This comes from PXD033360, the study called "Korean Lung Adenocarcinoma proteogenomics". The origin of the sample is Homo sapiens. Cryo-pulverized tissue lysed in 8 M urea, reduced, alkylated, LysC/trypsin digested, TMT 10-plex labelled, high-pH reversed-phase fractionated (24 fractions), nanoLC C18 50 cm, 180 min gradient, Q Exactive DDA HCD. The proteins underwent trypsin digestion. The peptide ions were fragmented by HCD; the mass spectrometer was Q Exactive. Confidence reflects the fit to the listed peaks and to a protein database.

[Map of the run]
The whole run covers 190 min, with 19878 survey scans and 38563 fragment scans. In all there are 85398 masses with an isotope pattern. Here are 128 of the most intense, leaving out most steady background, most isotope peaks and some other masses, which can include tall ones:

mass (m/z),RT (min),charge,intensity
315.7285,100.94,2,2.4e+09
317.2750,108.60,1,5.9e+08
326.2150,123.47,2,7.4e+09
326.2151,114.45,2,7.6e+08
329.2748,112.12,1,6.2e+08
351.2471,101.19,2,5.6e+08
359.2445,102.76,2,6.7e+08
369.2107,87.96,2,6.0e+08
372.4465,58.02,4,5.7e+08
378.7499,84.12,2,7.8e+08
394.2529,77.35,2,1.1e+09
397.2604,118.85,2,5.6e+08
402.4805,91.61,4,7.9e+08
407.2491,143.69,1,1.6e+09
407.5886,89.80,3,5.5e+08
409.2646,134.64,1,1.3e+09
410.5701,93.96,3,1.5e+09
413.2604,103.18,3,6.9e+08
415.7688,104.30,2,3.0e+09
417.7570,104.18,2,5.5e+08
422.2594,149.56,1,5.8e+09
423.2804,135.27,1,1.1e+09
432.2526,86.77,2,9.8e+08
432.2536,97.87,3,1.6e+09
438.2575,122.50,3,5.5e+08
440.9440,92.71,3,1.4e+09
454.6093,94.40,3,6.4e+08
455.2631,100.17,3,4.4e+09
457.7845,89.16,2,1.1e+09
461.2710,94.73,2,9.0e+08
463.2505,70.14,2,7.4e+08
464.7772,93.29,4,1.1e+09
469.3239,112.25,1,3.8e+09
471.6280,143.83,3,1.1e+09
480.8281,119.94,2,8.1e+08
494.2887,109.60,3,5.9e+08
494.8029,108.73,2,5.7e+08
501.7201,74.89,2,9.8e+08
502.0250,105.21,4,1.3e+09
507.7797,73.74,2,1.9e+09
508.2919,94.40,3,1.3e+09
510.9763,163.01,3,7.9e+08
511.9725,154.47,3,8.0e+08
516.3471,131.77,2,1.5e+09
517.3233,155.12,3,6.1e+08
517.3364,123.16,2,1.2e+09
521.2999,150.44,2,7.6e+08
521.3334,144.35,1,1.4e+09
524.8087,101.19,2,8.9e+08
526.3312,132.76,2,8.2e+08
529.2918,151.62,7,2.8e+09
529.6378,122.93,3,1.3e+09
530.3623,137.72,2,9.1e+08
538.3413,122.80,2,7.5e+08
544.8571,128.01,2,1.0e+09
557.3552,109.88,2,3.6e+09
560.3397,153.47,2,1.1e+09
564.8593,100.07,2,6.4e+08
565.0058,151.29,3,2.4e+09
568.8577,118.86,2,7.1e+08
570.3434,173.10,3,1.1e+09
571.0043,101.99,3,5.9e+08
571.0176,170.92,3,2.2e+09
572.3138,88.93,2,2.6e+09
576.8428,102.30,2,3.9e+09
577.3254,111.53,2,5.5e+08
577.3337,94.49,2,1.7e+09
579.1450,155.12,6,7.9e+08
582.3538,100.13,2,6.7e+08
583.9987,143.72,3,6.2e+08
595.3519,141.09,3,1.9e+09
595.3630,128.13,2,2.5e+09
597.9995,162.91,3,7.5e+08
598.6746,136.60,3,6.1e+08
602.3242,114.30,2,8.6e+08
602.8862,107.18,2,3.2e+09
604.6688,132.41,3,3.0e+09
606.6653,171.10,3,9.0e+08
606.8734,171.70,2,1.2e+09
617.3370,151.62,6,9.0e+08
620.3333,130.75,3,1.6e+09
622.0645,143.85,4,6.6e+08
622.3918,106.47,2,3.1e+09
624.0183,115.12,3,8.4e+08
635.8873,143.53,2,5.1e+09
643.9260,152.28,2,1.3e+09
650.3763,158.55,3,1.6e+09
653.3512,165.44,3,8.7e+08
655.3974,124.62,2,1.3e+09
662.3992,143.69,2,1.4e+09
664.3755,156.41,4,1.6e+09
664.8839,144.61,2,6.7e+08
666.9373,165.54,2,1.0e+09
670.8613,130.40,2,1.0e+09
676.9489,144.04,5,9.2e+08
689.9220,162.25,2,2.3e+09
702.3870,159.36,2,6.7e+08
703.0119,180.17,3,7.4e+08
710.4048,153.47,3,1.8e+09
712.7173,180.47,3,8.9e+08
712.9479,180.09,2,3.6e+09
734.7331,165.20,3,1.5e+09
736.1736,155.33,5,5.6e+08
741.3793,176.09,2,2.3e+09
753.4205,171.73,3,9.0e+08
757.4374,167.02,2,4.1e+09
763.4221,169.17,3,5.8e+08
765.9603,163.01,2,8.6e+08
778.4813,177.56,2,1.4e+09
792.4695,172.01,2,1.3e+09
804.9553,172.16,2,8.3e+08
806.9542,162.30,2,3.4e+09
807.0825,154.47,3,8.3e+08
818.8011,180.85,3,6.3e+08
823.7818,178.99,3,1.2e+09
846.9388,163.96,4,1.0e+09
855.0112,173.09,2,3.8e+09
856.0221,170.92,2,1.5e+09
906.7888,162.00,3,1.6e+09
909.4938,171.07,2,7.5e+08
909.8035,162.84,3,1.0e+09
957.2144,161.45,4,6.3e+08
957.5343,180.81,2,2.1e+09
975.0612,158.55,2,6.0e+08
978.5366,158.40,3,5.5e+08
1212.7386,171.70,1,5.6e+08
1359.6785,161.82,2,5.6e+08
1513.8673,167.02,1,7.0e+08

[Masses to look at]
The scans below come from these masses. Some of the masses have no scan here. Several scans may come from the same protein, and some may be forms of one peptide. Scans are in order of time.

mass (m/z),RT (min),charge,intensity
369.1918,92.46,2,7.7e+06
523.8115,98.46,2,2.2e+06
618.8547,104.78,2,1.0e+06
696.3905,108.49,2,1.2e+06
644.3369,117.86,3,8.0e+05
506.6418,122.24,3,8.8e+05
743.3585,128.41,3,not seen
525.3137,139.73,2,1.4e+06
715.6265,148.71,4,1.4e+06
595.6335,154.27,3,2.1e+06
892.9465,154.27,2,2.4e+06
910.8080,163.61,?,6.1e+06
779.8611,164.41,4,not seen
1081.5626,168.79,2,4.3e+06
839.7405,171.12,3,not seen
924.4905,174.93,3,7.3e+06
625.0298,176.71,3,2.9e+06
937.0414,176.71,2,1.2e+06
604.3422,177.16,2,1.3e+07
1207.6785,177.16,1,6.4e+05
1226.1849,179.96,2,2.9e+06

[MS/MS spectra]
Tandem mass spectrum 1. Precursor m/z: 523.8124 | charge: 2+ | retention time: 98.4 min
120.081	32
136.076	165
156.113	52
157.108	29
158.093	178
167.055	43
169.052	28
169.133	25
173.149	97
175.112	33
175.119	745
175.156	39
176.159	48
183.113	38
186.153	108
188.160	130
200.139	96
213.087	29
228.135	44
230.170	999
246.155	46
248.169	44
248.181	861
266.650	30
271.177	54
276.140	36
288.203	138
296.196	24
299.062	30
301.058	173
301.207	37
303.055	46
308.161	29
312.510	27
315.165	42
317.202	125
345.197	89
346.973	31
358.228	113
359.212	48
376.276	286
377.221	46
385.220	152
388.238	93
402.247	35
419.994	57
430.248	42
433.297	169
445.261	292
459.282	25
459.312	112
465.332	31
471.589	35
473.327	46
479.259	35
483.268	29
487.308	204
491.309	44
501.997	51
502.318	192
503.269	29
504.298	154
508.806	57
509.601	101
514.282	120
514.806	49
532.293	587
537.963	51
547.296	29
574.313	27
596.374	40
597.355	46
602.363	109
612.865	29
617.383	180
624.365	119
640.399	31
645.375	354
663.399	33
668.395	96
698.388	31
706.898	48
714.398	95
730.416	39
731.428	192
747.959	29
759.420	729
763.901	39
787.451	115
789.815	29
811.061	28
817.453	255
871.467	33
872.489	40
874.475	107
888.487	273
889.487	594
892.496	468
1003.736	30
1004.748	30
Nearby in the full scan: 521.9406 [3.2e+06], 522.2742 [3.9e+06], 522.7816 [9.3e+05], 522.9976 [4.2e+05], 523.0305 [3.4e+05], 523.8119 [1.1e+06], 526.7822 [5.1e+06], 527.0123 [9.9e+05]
Peak identities:
- 175.12: y1 +R
- 288.20: y2 +I
- 402.25: y3 +N
- 602.36: y5 +SL
- 730.42: y6 +Q
- 317.20: b1 +[TMT6plex]-S
- 445.26: b2 +Q
- 532.29: b3 +S
- 645.38: b4 +L
- 759.42: b5 +N
- 157.11: y1-H2O
- 158.09: y1-NH3
- 271.18: y2-NH3
- 385.22: y3-NH3
- 514.28: b3-H2O
- 504.30: a3
- 617.38: a4
- 731.43: a5
- 514.81: prec-H2O^2
- 315.17: internal-SLN
- 230.17: cleaved tag
Candidate: [TMT6plex]-SQSLNIR (firm)
From: Phosphatidylinositol 4-phosphate 3-kinase C2 domain-containing subunit alpha (PIK3C2A, O00443)

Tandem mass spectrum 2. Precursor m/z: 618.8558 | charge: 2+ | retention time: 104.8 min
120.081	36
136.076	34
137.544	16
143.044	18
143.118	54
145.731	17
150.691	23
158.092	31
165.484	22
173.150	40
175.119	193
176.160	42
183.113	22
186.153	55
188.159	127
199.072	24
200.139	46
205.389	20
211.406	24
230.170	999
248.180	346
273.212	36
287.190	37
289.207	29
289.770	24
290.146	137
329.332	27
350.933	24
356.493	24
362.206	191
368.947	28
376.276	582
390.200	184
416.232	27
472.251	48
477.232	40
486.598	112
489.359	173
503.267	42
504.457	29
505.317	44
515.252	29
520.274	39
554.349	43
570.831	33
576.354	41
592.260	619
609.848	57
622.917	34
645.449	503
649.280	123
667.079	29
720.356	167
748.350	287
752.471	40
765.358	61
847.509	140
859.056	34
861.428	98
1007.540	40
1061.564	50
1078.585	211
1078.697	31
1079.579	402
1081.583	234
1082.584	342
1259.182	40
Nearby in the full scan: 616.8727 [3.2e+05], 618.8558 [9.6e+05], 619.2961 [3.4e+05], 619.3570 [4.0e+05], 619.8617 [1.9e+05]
Peak identities:
- 376.28: y1 +K[TMT6plex]
- 489.36: y2 +I
- 645.45: y4 +GV
- 847.51: y6 +SD
- 390.20: b1 +[TMT6plex]-C[Carbamidomethyl]
- 477.23: b2 +S
- 592.26: b3 +D
- 649.28: b4 +G
- 748.35: b5 +V
- 861.43: b6 +I
- 362.21: a1
- 720.36: a5
- 609.85: prec-H2O^2
- 230.17: cleaved tag
Candidate: [TMT6plex]-C[Carbamidomethyl]SDGVIK[TMT6plex] (firm)
From: Polyphosphoinositide phosphatase (FIG4, Q92562)

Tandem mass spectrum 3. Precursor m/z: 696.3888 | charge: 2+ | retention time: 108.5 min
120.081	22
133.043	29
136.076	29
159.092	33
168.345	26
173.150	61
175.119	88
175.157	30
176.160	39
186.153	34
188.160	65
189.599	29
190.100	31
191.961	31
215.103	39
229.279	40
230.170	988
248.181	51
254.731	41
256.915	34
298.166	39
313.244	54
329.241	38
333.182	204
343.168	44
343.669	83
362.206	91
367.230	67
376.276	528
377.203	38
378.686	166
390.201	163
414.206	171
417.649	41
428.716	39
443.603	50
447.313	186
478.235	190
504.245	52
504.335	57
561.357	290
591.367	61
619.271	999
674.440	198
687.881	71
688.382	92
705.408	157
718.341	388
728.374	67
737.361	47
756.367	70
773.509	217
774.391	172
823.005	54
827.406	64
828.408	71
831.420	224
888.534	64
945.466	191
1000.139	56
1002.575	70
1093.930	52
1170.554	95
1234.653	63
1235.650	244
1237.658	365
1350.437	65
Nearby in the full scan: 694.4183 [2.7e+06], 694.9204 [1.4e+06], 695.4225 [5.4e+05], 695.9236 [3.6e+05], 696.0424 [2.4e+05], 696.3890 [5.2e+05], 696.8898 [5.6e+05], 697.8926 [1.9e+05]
Peak identities:
- 376.28: y1 +K[TMT6plex]
- 447.31: y2 +A
- 561.36: y3 +N
- 674.44: y4 +I
- 773.51: y5 +V
- 888.53: y6 +D
- 1002.58: y7 +N
- 390.20: b1 +[TMT6plex]-C[Carbamidomethyl]
- 504.25: b2 +N
- 619.27: b3 +D
- 718.34: b4 +V
- 831.42: b5 +I
- 945.47: b6 +N
- 362.21: a1
- 687.88: prec-NH3^2
- 215.10: internal-DV
- 133.04: C(cam) immonium
- 230.17: cleaved tag
- 688.38: prec-NH3^2+i
Candidate: [TMT6plex]-C[Carbamidomethyl]NDVINAK[TMT6plex] (firm)
From: WD repeat and HMG-box DNA-binding protein 1 (WDHD1, O75717)

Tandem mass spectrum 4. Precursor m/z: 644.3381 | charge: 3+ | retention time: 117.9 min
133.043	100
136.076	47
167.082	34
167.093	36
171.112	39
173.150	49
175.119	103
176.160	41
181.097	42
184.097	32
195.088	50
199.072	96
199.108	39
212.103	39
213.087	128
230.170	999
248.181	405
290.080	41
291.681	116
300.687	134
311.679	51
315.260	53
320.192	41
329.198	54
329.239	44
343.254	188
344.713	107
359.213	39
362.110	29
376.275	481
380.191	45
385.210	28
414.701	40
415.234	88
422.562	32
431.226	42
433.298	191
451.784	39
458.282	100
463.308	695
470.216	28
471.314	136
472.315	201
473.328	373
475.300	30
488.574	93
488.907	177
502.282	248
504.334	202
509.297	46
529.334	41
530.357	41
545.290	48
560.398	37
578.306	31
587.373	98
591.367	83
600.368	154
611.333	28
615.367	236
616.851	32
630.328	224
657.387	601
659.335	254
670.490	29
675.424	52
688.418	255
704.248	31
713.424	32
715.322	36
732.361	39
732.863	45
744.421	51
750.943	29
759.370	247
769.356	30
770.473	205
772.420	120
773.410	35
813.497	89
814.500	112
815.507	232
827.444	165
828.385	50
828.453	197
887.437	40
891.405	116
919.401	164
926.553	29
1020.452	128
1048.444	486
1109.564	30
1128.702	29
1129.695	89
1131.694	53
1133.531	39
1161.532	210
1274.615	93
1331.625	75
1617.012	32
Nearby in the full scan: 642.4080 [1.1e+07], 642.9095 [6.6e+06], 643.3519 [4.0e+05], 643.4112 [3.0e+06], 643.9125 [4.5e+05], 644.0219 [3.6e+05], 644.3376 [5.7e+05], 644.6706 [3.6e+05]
Peak identities:
- 376.28: y1 +K[TMT6plex]
- 463.31: y2 +S
- 600.37: y3 +H
- 300.69: y3^2
- 657.39: y4 +G
- 329.20: y4^2
- 770.47: y5 +L
- 458.28: b1 +[TMT6plex]-K[Succinyl]
- 630.33: b3 +GD
- 759.37: b4 +E
- 380.19: b4^2
- 919.40: b5 +C[Carbamidomethyl]
- 1048.44: b6 +E
- 1161.53: b7 +L
- 1274.62: b8 +L
- 1331.63: b9 +G
- 291.68: y3-H2O^2
- 320.19: y4-H2O^2
- 578.31: y8-NH3^2
- 769.36: b11-H2O^2
- 891.41: a5
- 1020.45: a6
- 1133.53: a7
- 133.04: C(cam) immonium
- 230.17: cleaved tag
Candidate: [TMT6plex]-K[Succinyl]GDEC[Carbamidomethyl]ELLGHSK[TMT6plex] (good)
From: Elongation factor Tu, mitochondrial (TUFM, P49411)

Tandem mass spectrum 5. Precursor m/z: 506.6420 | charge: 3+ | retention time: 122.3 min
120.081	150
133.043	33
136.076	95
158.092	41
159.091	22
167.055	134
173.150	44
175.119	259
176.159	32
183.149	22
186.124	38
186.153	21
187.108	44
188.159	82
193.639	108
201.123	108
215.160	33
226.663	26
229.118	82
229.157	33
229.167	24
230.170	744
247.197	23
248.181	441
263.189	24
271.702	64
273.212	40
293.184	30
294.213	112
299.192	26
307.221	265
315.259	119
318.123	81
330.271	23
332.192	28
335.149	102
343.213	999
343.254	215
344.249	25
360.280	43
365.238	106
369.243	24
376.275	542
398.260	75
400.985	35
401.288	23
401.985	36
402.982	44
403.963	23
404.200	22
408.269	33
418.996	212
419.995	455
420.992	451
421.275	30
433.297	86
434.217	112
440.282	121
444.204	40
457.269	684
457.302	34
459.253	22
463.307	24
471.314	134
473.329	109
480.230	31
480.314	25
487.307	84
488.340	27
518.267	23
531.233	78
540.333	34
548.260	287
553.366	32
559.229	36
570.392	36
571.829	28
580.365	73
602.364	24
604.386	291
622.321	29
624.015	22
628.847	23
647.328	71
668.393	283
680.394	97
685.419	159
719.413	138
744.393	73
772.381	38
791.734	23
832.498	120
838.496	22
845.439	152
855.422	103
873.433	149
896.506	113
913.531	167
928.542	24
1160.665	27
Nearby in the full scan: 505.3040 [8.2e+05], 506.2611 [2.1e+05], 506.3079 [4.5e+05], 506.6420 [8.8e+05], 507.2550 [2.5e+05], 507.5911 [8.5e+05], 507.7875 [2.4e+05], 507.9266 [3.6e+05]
Peak identities:
- 376.28: y1 +K[TMT6plex]
- 604.39: y3 +VE
- 719.41: y4 +D
- 832.50: y5 +I
- 193.64: b1^2 +[TMT6plex]-R
- 229.16: b2^2 +A
- 570.39: b3 +L
- 685.42: b4 +D
- 343.21: b4^2
- 913.53: b6 +ID
- 457.27: b6^2
- 487.31: y2-H2O
- 440.28: b2-NH3
- 553.37: b3-NH3
- 668.39: b4-NH3
- 896.51: b6-NH3
- 230.17: cleaved tag
Candidate: [TMT6plex]-RALDIDVEK[TMT6plex] at M+1 (firm)
From: Phosphatidylinositol 4-phosphate 3-kinase C2 domain-containing subunit alpha (PIK3C2A, O00443)

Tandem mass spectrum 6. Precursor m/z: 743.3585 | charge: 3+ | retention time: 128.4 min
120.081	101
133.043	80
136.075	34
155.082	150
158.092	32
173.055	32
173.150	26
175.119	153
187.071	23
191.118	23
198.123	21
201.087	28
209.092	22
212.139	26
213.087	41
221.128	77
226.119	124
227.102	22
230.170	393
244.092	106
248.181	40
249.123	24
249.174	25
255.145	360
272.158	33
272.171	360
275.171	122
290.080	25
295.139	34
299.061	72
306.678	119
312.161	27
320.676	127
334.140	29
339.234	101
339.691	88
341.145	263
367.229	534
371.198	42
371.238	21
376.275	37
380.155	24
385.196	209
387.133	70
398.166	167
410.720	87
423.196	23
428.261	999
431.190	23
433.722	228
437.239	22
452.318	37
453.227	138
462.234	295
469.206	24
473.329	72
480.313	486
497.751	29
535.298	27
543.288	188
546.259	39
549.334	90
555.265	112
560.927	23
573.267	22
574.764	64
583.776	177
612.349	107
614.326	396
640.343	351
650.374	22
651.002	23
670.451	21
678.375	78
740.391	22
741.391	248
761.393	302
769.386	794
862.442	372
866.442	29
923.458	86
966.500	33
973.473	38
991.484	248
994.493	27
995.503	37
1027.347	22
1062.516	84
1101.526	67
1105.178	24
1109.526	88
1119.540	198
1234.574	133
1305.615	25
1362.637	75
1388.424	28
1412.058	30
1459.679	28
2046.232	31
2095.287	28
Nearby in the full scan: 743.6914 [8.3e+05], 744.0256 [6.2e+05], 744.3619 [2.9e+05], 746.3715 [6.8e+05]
Peak identities:
- 175.12: y1 +R
- 272.17: y2 +P
- 371.24: y3 +V
- 428.26: y4 +G
- 543.29: y5 +D
- 614.33: y6 +A
- 761.39: y7 +F
- 862.44: y8 +T
- 991.48: y9 +E
- 1062.52: y10 +A
- 1119.54: y11 +G
- 1234.57: y12 +D
- 1305.62: y13 +A
- 1362.64: y14 +G
- 1459.68: y15 +P
- 367.23: b1 +[TMT6plex]-H
- 480.31: b2 +L
- 640.34: b3 +C[Carbamidomethyl]
- 320.68: b3^2
- 769.39: b4 +E
- 385.20: b4^2
- 866.44: b5 +P
- 433.72: b5^2
- 923.46: b6 +G
- 462.23: b6^2
- 994.49: b7 +A
- 497.75: b7^2
- 1109.53: b8 +D
- 555.27: b8^2
- 583.78: b9^2 +G
- 158.09: y1-NH3
- 255.15: y2-NH3
- 973.47: y9-H2O
- 1101.53: y11-H2O
- 453.23: b6-H2O^2
- 546.26: b8-H2O^2
- 339.23: a1
- 452.32: a2
- 612.35: a3
- 741.39: a4
- 966.50: a7
- 155.08: internal-PG
- 173.06: internal-DG
- 187.07: internal-AD
- 201.09: internal-AE
- 209.09: internal-EP-H2O
- 221.13: internal-TF-CO
- 226.12: internal-PGA
- 227.10: internal-EP
- 244.09: internal-GAD
- 249.12: internal-TF
- 290.08: internal-C[Carbamidomethyl]E
- 334.14: internal-FAD
- 341.15: internal-PGAD
- 387.13: internal-C[Carbamidomethyl]EP
- 398.17: internal-PGADG
- 469.21: internal-PGADGA
- 120.08: F immonium
- 133.04: C(cam) immonium
- 230.17: cleaved tag
Candidate: [TMT6plex]-HLC[Carbamidomethyl]EPGADGAETFADGVPR (firm)
From: Chromodomain-helicase-DNA-binding protein 4 (CHD4, Q14839) (or a close relative)

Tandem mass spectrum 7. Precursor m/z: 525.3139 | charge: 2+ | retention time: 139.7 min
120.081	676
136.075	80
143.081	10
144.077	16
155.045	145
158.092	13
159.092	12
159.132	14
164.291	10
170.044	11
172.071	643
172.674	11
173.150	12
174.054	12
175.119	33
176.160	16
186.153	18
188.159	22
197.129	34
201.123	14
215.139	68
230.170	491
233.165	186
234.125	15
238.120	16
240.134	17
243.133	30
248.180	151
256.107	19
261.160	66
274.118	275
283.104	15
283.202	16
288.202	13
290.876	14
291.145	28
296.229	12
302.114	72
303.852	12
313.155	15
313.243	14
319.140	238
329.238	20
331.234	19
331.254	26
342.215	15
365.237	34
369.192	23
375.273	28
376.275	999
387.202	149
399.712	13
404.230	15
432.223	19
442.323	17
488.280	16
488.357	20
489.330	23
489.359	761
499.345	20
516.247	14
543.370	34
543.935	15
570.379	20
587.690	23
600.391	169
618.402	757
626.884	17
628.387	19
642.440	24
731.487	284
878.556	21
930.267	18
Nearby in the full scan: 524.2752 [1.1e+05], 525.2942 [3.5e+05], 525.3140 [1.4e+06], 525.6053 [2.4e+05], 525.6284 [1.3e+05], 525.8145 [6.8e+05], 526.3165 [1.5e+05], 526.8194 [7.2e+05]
Peak identities:
- 376.28: y1 +K[TMT6plex]
- 489.36: y2 +I
- 618.40: y3 +E
- 731.49: y4 +L
- 878.56: y5 +F
- 172.07: b2 +GN
- 319.14: b3 +F
- 432.22: b4 +L
- 600.39: y3-H2O
- 155.05: b2-NH3
- 302.11: b3-NH3
- 144.08: a2
- 291.15: a3
- 404.23: a4
- 215.14: internal-LE-CO
- 233.17: internal-FL-CO
- 243.13: internal-LE
- 261.16: internal-FL
- 120.08: F immonium
- 230.17: cleaved tag
Candidate: GNFLEIK[TMT6plex] (good)
From: Chromodomain-helicase-DNA-binding protein 4 (CHD4, Q14839)

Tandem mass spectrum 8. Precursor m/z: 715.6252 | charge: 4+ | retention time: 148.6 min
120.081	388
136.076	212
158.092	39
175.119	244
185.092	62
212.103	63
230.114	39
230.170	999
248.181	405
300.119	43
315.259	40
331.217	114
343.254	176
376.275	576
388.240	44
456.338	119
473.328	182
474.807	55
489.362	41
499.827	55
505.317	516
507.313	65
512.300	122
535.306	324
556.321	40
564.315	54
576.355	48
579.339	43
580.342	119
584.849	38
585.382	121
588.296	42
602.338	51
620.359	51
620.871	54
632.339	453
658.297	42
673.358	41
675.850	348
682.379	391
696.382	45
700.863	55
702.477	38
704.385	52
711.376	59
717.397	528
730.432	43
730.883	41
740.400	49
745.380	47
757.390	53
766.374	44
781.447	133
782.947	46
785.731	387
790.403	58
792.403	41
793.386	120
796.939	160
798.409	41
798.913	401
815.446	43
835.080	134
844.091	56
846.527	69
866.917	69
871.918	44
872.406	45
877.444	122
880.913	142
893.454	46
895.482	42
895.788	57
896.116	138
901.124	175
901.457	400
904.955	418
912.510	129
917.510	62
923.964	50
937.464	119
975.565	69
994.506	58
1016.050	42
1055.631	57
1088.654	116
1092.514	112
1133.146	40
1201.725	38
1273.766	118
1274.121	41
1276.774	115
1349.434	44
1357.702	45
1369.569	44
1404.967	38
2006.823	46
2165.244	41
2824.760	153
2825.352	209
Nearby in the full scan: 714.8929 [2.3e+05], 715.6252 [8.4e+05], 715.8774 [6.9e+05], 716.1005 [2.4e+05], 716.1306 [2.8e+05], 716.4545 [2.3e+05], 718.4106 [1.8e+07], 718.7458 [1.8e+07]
Peak identities:
- 376.28: y1 +K[TMT6plex]
- 505.32: y2 +E
- 717.40: y4 +PD
- 798.91: y11^2
- 904.96: y13^2 +PD
- 331.22: b1 +[TMT6plex]-T
- 388.24: b2 +G
- 535.31: b3 +F
- 682.38: b4 +F
- 781.45: b5 +V
- 895.48: b6 +N
- 632.34: b9^2 +RPD
- 675.85: b10^2 +S
- 757.39: b11^2 +Y
- 880.91: b13^2 +C[Carbamidomethyl]S
- 937.46: b14^2 +I
- 785.73: b18^3
- 602.34: y3-H2O
- 584.85: y8-H2O^2
- 790.40: y11-NH3^2
- 871.92: b13-H2O^2
- 872.41: b13-NH3^2
- 507.31: a3
- 711.38: prec-NH3^4
- 300.12: internal-PDS
- 120.08: F immonium
- 136.08: Y immonium
- 230.17: cleaved tag
Candidate: [TMT6plex]-TGFFVNRPDSYC[Carbamidomethyl]SILRPDEK[TMT6plex] (firm)
From: Polyphosphoinositide phosphatase (FIG4, Q92562)

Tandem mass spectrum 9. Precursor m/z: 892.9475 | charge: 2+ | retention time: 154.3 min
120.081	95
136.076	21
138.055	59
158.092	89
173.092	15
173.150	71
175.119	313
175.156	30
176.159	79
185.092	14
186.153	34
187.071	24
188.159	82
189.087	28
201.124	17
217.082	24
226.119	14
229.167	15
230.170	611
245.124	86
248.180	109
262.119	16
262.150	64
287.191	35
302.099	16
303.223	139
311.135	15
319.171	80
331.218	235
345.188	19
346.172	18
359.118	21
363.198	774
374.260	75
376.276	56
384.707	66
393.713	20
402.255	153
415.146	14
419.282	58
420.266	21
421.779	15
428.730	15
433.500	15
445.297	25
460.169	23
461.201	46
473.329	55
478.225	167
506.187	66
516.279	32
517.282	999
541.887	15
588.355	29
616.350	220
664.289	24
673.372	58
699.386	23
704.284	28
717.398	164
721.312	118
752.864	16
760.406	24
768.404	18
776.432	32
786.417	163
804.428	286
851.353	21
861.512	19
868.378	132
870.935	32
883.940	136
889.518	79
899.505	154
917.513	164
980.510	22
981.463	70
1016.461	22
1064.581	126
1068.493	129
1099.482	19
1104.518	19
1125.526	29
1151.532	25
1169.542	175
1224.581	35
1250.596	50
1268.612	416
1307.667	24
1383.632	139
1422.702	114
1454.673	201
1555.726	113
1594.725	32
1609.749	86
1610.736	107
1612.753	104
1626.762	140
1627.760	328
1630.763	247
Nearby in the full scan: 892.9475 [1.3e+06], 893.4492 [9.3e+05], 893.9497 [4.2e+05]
Peak identities:
- 175.12: y1 +R
- 262.15: y2 +S
- 363.20: y3 +T
- 478.23: y4 +D
- 664.29: y6 +GE
- 721.31: y7 +G
- 868.38: y8 +F
- 981.46: y9 +L
- 1068.49: y10 +S
- 1169.54: y11 +T
- 1268.61: y12 +V
- 1383.63: y13 +D
- 1454.67: y14 +A
- 331.22: b1 +[TMT6plex]-T
- 402.26: b2 +A
- 517.28: b3 +D
- 616.35: b4 +V
- 717.40: b5 +T
- 804.43: b6 +S
- 917.51: b7 +L
- 1064.58: b8 +F
- 1307.67: b11 +GGE
- 1422.70: b12 +D
- 158.09: y1-NH3
- 245.12: y2-NH3
- 345.19: y3-H2O
- 346.17: y3-NH3
- 461.20: y4-NH3
- 704.28: y7-NH3
- 851.35: y8-NH3
- 1151.53: y11-H2O
- 1250.60: y12-H2O
- 699.39: b5-H2O
- 786.42: b6-H2O
- 899.51: b7-H2O
- 303.22: a1
- 374.26: a2
- 588.36: a4
- 776.43: a6
- 889.52: a7
- 883.94: prec-H2O^2
- 187.07: internal-AD
- 189.09: internal-TS
- 201.12: internal-VT
- 217.08: internal-DT
- 262.12: internal-FGG
- 302.10: internal-GED
- 359.12: internal-GGED
- 120.08: F immonium
- 230.17: cleaved tag
Candidate: [TMT6plex]-TADVTSLFGGEDTSR (firm)
From: Phosphatidylinositol 4-phosphate 3-kinase C2 domain-containing subunit alpha (PIK3C2A, O00443)

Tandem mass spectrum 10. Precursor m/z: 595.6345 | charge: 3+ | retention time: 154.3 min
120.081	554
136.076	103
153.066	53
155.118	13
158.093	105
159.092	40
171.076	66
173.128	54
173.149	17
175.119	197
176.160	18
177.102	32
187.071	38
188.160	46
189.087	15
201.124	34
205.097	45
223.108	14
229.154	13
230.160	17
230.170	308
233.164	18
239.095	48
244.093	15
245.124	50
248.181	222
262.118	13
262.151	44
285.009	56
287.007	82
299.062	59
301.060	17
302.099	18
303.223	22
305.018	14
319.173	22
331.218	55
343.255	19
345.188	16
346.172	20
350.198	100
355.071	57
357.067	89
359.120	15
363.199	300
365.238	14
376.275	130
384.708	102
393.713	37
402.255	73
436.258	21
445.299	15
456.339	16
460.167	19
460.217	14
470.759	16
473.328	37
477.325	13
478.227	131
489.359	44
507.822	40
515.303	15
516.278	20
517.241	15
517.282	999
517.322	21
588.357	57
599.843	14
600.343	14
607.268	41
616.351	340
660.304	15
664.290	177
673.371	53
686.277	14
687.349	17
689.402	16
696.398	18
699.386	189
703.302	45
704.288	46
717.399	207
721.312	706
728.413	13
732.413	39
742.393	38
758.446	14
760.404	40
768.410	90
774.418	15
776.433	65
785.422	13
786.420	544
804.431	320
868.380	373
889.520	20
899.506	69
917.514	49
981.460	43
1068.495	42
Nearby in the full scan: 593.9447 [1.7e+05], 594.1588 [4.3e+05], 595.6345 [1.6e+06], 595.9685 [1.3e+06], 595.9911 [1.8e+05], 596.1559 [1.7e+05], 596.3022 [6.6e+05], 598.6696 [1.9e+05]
The same neutral mass as scan 9, in a different charge state and at about the same time. Recurring here: that scan's y2, y3, y4, y6, y7, y8, y9 and y10.
Peak identities:
- 175.12: y1 +R
- 262.15: y2 +S
- 363.20: y3 +T
- 478.23: y4 +D
- 607.27: y5 +E
- 664.29: y6 +G
- 721.31: y7 +G
- 868.38: y8 +F
- 981.46: y9 +L
- 1068.50: y10 +S
- 331.22: b1 +[TMT6plex]-T
- 402.26: b2 +A
- 517.28: b3 +D
- 616.35: b4 +V
- 717.40: b5 +T
- 804.43: b6 +S
- 917.51: b7 +L
- 158.09: y1-NH3
- 245.12: y2-NH3
- 345.19: y3-H2O
- 346.17: y3-NH3
- 460.22: y4-H2O
- 703.30: y7-H2O
- 704.29: y7-NH3
- 699.39: b5-H2O
- 786.42: b6-H2O
- 899.51: b7-H2O
- 303.22: a1
- 588.36: a4
- 689.40: a5
- 776.43: a6
- 889.52: a7
- 171.08: internal-TS-H2O
- 173.13: internal-VT-CO
- 177.10: internal-FG-CO
- 187.07: internal-AD
- 189.09: internal-TS
- 201.12: internal-VT
- 205.10: internal-FG
- 244.09: internal-GGE
- 262.12: internal-FGG
- 302.10: internal-GED
- 359.12: internal-GGED
- 120.08: F immonium
- 230.17: cleaved tag
Candidate: [TMT6plex]-TADVTSLFGGEDTSR (firm)
From: Phosphatidylinositol 4-phosphate 3-kinase C2 domain-containing subunit alpha (PIK3C2A, O00443)

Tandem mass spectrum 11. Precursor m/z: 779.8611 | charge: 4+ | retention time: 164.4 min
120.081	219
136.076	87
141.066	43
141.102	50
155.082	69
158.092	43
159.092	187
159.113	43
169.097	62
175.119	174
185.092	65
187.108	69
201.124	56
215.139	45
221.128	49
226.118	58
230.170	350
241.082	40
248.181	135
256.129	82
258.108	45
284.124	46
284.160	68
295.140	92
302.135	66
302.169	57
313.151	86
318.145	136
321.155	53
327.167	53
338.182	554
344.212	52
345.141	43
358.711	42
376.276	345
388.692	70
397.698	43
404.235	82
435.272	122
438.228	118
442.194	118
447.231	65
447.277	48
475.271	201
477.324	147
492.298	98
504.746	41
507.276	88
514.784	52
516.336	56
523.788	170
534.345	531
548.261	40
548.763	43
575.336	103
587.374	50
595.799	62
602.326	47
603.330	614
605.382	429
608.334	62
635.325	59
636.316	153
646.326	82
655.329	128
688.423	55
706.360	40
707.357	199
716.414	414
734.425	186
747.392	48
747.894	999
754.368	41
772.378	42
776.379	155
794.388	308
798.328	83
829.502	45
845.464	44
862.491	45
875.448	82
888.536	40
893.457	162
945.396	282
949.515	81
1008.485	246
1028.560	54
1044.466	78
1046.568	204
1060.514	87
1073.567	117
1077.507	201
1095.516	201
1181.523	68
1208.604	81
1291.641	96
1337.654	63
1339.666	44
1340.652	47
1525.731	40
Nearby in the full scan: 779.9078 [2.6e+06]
Peak identities:
- 175.12: y1 +R
- 338.18: y2 +Y
- 798.33: y6
- 945.40: y7 +F
- 1044.47: y8 +V
- 1181.52: y9 +H
- 404.24: b2 +[TMT6plex]-SS
- 475.27: b3 +A
- 603.33: b4 +Q
- 716.41: b5 +L
- 829.50: b6 +L
- 1073.57: b8 +ED
- 158.09: y1-NH3
- 321.16: y2-NH3
- 1077.51: b17-H2O^2
- 447.28: a3
- 575.34: a4
- 688.42: a5
- 120.08: F immonium
- 136.08: Y immonium
- 159.09: W immonium
- 230.17: cleaved tag
Candidate: [TMT6plex]-SSAQLLEDWGM[Oxidation]EDIDHVFSEEDYR (good)
From: Chromodomain-helicase-DNA-binding protein 4 (CHD4, Q14839)

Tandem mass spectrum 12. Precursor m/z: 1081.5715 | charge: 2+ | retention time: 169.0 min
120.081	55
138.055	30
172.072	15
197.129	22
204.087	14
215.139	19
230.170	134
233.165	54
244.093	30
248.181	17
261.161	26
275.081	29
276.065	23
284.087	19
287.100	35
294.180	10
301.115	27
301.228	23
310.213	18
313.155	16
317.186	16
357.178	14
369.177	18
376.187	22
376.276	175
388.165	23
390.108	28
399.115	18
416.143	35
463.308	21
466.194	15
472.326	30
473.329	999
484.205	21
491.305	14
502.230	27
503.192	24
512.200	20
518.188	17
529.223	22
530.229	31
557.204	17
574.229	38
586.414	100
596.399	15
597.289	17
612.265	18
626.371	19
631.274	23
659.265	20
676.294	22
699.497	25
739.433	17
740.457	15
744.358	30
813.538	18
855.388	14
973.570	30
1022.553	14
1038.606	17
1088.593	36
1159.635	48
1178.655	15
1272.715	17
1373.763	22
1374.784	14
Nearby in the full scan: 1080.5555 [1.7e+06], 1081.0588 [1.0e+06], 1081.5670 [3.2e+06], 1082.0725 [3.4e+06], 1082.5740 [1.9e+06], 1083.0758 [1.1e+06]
Peak identities:
- 376.28: y1 +K[TMT6plex]
- 473.33: y2 +P
- 586.41: y3 +L
- 699.50: y4 +L
- 813.54: y5 +N
- 973.57: y6 +C[Carbamidomethyl]
- 1088.59: y7 +D
- 1159.64: y8 +A
- 1272.72: y9 +L
- 1373.76: y10 +T
- 261.16: b2 +FL
- 376.19: b3 +D
- 676.29: b6 +GNE
- 530.23: b5-NH3
- 659.27: b6-NH3
- 233.17: a2
- 172.07: internal-GN
- 197.13: internal-LT-H2O
- 215.14: internal-LT
- 244.09: internal-NE
- 275.08: internal-C[Carbamidomethyl]N
- 276.07: internal-DC[Carbamidomethyl]
- 287.10: internal-DGN
- 301.12: internal-GNE
- 357.18: internal-NEL
- 388.17: internal-C[Carbamidomethyl]NL
- 390.11: internal-DC[Carbamidomethyl]N
- 416.14: internal-DGNE
- 503.19: internal-DC[Carbamidomethyl]NL
- 120.08: F immonium
- 230.17: cleaved tag
Candidate: FLDGNELTLADC[Carbamidomethyl]NLLPK[TMT6plex] (firm)
From: Chloride intracellular channel protein 1 (CLIC1, O00299)

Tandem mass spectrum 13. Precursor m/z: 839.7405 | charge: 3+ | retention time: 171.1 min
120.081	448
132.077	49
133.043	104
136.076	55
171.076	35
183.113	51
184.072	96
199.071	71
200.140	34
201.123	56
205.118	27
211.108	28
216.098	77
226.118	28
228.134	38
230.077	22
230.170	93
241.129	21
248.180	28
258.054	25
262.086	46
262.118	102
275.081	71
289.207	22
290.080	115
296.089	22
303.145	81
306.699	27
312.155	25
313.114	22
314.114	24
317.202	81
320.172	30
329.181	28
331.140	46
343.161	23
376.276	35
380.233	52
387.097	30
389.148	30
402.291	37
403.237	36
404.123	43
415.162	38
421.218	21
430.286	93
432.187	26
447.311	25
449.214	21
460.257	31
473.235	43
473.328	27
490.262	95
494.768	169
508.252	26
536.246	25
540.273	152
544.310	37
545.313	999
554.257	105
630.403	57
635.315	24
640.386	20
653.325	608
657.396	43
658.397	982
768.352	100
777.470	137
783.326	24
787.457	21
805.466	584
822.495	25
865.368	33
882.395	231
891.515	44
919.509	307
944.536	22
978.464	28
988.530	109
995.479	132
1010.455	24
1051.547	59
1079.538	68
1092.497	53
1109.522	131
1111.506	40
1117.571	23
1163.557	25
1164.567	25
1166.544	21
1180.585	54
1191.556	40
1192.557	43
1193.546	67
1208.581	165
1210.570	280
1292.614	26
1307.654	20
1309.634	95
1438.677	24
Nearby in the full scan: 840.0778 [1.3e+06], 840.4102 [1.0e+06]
Peak identities:
- 205.12: y2 +SV
- 490.26: y4 +RE
- 653.33: y5 +Y
- 768.35: y6 +D
- 882.40: y7 +N
- 995.48: y8 +L
- 1109.52: y9 +N
- 1210.57: y10 +T
- 1309.63: y11 +V
- 1438.68: y12 +E
- 317.20: b1 +[TMT6plex]-S
- 430.29: b2 +L
- 545.31: b3 +D
- 658.40: b4 +L
- 805.47: b5 +F
- 919.51: b6 +N
- 1079.54: b7 +C[Carbamidomethyl]
- 1208.58: b8 +E
- 1307.65: b9 +V
- 473.24: y4-NH3
- 635.32: y5-H2O
- 865.37: y7-NH3
- 1092.50: y9-NH3
- 1192.56: y10-H2O
- 1193.55: y10-NH3
- 1292.61: y11-NH3
- 640.39: b4-H2O
- 787.46: b5-H2O
- 1191.56: b8-NH3
- 289.21: a1
- 402.29: a2
- 630.40: a4
- 777.47: a5
- 891.52: a6
- 1051.55: a7
- 1180.59: a8
- 183.11: internal-VT-H2O
- 200.14: internal-NL-CO
- 201.12: internal-VT
- 216.10: internal-TN
- 228.13: internal-NL
- 230.08: internal-ND
- 262.09: internal-C[Carbamidomethyl]E-CO
- 262.12: internal-FN
- 275.08: internal-NC[Carbamidomethyl]
- 290.08: internal-C[Carbamidomethyl]E
- 320.17: internal-YR
- 329.18: internal-TNL
- 343.16: internal-LND
- 389.15: internal-C[Carbamidomethyl]EV
- 404.12: internal-NC[Carbamidomethyl]E
- 449.21: internal-YRE
- 536.25: internal-YRES
- 120.08: F immonium
- 133.04: C(cam) immonium
- 136.08: Y immonium
- 230.17: cleaved tag
Candidate: [TMT6plex]-SLDLFNC[Carbamidomethyl]EVTNLNDYRESV (firm)
From: Acidic leucine-rich nuclear phosphoprotein 32 family member B (ANP32B, Q92688)

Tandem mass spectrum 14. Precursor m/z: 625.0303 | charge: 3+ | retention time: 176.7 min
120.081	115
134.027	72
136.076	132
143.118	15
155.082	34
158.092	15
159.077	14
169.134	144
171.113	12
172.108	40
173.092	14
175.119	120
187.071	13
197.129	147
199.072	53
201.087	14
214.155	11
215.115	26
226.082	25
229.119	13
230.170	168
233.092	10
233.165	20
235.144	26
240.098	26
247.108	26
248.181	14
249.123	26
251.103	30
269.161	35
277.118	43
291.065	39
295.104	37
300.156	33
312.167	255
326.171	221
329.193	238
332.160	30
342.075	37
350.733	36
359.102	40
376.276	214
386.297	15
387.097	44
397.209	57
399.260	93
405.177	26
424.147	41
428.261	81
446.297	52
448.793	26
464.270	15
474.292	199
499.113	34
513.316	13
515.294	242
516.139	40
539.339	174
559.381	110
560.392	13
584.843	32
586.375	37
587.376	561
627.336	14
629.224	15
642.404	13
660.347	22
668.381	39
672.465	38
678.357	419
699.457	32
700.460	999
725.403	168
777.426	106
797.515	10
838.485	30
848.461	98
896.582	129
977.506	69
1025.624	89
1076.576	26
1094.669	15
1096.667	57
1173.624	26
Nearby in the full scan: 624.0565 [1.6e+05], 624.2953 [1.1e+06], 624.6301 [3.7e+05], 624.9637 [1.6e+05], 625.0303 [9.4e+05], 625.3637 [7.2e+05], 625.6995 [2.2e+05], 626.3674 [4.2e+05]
Peak identities:
- 175.12: y1 +R
- 329.19: y3 +PG
- 428.26: y4 +V
- 515.29: y5 +S
- 678.36: y6 +Y
- 777.43: y7 +V
- 848.46: y8 +A
- 977.51: y9 +E
- 1076.58: y10 +V
- 1173.62: y11 +P
- 474.29: b2 +[TMT6plex]-PF
- 587.38: b3 +L
- 700.46: b4 +L
- 797.52: b5 +P
- 896.58: b6 +V
- 1025.62: b7 +E
- 1096.67: b8 +A
- 158.09: y1-NH3
- 215.12: y2-NH3
- 312.17: y3-NH3
- 660.35: y6-H2O
- 446.30: a2
- 559.38: a3
- 672.47: a4
- 143.12: internal-AV-CO
- 155.08: internal-PG
- 169.13: internal-PV-CO
- 171.11: internal-AV
- 173.09: internal-EA-CO
- 197.13: internal-PV
- 201.09: internal-EA
- 229.12: internal-VE
- 233.09: internal-YS-H2O
- 251.10: internal-YS
- 300.16: internal-VEA
- 326.17: internal-PVE
- 397.21: internal-PVEA
- 120.08: F immonium
- 136.08: Y immonium
- 230.17: cleaved tag
Candidate: [TMT6plex]-PFLLPVEAVYSVPGR (firm)
From: Elongation factor Tu, mitochondrial (TUFM, P49411)

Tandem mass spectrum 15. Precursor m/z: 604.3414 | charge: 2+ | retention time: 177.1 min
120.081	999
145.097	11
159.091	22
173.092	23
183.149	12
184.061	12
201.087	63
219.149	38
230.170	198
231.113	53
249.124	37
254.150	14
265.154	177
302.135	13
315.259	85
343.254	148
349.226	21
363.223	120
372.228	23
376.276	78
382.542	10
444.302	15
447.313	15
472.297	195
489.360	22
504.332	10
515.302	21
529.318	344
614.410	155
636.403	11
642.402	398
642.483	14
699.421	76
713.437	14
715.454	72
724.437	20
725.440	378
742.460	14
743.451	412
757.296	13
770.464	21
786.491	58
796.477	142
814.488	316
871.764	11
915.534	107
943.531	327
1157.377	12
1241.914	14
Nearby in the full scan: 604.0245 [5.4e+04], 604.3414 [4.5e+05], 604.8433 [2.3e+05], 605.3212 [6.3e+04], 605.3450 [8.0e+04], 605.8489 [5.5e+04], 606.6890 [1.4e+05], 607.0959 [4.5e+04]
Peak identities:
- 265.15: y2 +FV
- 343.25: b1 +[TMT6plex]-I
- 472.30: b2 +E
- 529.32: b3 +G
- 642.40: b4 +L
- 743.45: b5 +T
- 814.49: b6 +A
- 943.53: b7 +E
- 725.44: b5-H2O
- 796.48: b6-H2O
- 315.26: a1
- 444.30: a2
- 614.41: a4
- 715.45: a5
- 786.49: a6
- 915.53: a7
- 145.10: internal-TA-CO
- 173.09: internal-TA
- 201.09: internal-AE
- 302.14: internal-TAE
- 120.08: F immonium
- 230.17: cleaved tag
Candidate: [TMT6plex]-IEGLTAEFV (firm)
From: Acidic leucine-rich nuclear phosphoprotein 32 family member B (ANP32B, Q92688)

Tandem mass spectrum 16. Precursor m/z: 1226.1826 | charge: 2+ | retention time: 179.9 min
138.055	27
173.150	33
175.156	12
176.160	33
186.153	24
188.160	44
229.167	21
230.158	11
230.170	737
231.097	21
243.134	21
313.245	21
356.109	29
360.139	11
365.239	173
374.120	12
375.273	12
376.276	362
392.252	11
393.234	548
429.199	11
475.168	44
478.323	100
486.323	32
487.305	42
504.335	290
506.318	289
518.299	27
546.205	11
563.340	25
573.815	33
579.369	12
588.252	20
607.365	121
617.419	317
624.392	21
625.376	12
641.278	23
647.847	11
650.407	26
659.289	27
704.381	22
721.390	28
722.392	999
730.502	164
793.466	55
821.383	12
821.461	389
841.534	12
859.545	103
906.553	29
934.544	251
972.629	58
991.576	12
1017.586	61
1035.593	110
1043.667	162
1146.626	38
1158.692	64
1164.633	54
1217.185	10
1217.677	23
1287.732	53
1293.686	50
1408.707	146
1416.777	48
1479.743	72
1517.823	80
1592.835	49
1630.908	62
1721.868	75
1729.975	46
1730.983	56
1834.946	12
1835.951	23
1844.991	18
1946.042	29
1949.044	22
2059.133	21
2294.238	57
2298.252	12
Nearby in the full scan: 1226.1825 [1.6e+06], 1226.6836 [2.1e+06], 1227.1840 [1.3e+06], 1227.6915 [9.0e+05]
Peak identities:
- 376.28: y1 +K[TMT6plex]
- 504.34: y2 +Q
- 617.42: y3 +L
- 730.50: y4 +I
- 859.55: y5 +E
- 972.63: y6 +L
- 1043.67: y7 +A
- 1158.69: y8 +D
- 1287.73: y9 +E
- 1416.78: y10 +E
- 1517.82: y11 +T
- 1630.91: y12 +L
- 1729.98: y13 +V
- 1844.99: y14 +D
- 1946.04: y15 +T
- 2059.13: y16 +I
- 393.23: b1 +[TMT6plex]-Y
- 506.32: b2 +I
- 607.37: b3 +T
- 722.39: b4 +D
- 821.46: b5 +V
- 934.54: b6 +L
- 1035.59: b7 +T
- 1164.63: b8 +E
- 1293.69: b9 +E
- 1408.71: b10 +D
- 1479.74: b11 +A
- 1592.84: b12 +L
- 1721.87: b13 +E
- 1834.95: b14 +I
- 486.32: y2-H2O
- 487.31: y2-NH3
- 841.53: y5-H2O
- 704.38: b4-H2O
- 1017.59: b7-H2O
- 1146.63: b8-H2O
- 365.24: a1
- 478.32: a2
- 579.37: a3
- 793.47: a5
- 906.55: a6
- 1217.19: prec-H2O^2
- 1217.68: prec-NH3^2
- 231.10: internal-TE
- 243.13: internal-LE
- 356.11: internal-EED-H2O
- 360.14: internal-TEE
- 374.12: internal-EED
- 429.20: internal-EDAL
- 475.17: internal-TEED
- 230.17: cleaved tag
- 1730.98: y13+i
- 1835.95: b14+i
Candidate: [TMT6plex]-YITDVLTEEDALEILQK[TMT6plex] (firm)
From: Mitochondrial enolase superfamily member 1 (ENOSF1, Q7L5Y1)

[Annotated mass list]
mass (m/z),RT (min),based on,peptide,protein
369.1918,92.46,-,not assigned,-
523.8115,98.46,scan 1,[TMT6plex]-SQSLNIR,PIK3C2A
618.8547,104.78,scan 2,[TMT6plex]-C[Carbamidomethyl]SDGVIK[TMT6plex],FIG4
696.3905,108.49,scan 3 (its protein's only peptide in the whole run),[TMT6plex]-C[Carbamidomethyl]NDVINAK[TMT6plex],WDHD1 (rests on one peptide)
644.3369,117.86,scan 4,[TMT6plex]-K[Succinyl]GDEC[Carbamidomethyl]ELLGHSK[TMT6plex],TUFM
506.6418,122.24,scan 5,[TMT6plex]-RALDIDVEK[TMT6plex] at M+1,PIK3C2A
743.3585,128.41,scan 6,[TMT6plex]-HLC[Carbamidomethyl]EPGADGAETFADGVPR,CHD4 (or a close relative)
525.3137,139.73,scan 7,GNFLEIK[TMT6plex],CHD4
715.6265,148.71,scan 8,[TMT6plex]-TGFFVNRPDSYC[Carbamidomethyl]SILRPDEK[TMT6plex],FIG4
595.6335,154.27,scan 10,[TMT6plex]-TADVTSLFGGEDTSR,PIK3C2A
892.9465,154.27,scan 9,[TMT6plex]-TADVTSLFGGEDTSR,PIK3C2A
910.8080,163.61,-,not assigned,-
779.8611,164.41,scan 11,[TMT6plex]-SSAQLLEDWGM[Oxidation]EDIDHVFSEEDYR,CHD4
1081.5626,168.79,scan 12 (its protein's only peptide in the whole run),FLDGNELTLADC[Carbamidomethyl]NLLPK[TMT6plex],CLIC1 (rests on one peptide)
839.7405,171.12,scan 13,[TMT6plex]-SLDLFNC[Carbamidomethyl]EVTNLNDYRESV,ANP32B
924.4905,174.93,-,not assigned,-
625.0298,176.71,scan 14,[TMT6plex]-PFLLPVEAVYSVPGR,TUFM
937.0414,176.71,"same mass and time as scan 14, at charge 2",[TMT6plex]-PFLLPVEAVYSVPGR,TUFM
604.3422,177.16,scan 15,[TMT6plex]-IEGLTAEFV,ANP32B
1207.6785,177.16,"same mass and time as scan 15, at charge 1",[TMT6plex]-IEGLTAEFV,ANP32B
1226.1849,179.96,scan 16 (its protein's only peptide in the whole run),[TMT6plex]-YITDVLTEEDALEILQK[TMT6plex],ENOSF1 (rests on one peptide)

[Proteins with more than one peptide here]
- Scans 1, 5, 9 and 10: 3 peptides of Phosphatidylinositol 4-phosphate 3-kinase C2 domain-containing subunit alpha (PIK3C2A, O00443). These scans cover residues 86-94, 336-342 and 614-628 of its 1686 residues.
- Scans 2 and 8: 2 peptides of Polyphosphoinositide phosphatase (FIG4, Q92562). These scans cover residues 444-463 and 842-848 of its 907 residues.
- Scans 4 and 14: 2 peptides of Elongation factor Tu, mitochondrial (TUFM, P49411). These scans cover residues 260-274 and 289-300 of its 455 residues.
- Scans 6, 7 and 11: 3 peptides of Chromodomain-helicase-DNA-binding protein 4 (CHD4, Q14839). These scans cover residues 150-173, 1466-1484 and 1772-1778 of its 1912 residues. 1 of the peptides could also come from a close relative.
- Scans 13 and 15: 2 peptides of Acidic leucine-rich nuclear phosphoprotein 32 family member B (ANP32B, Q92688). These scans cover residues 34-42 and 117-135 of its 251 residues.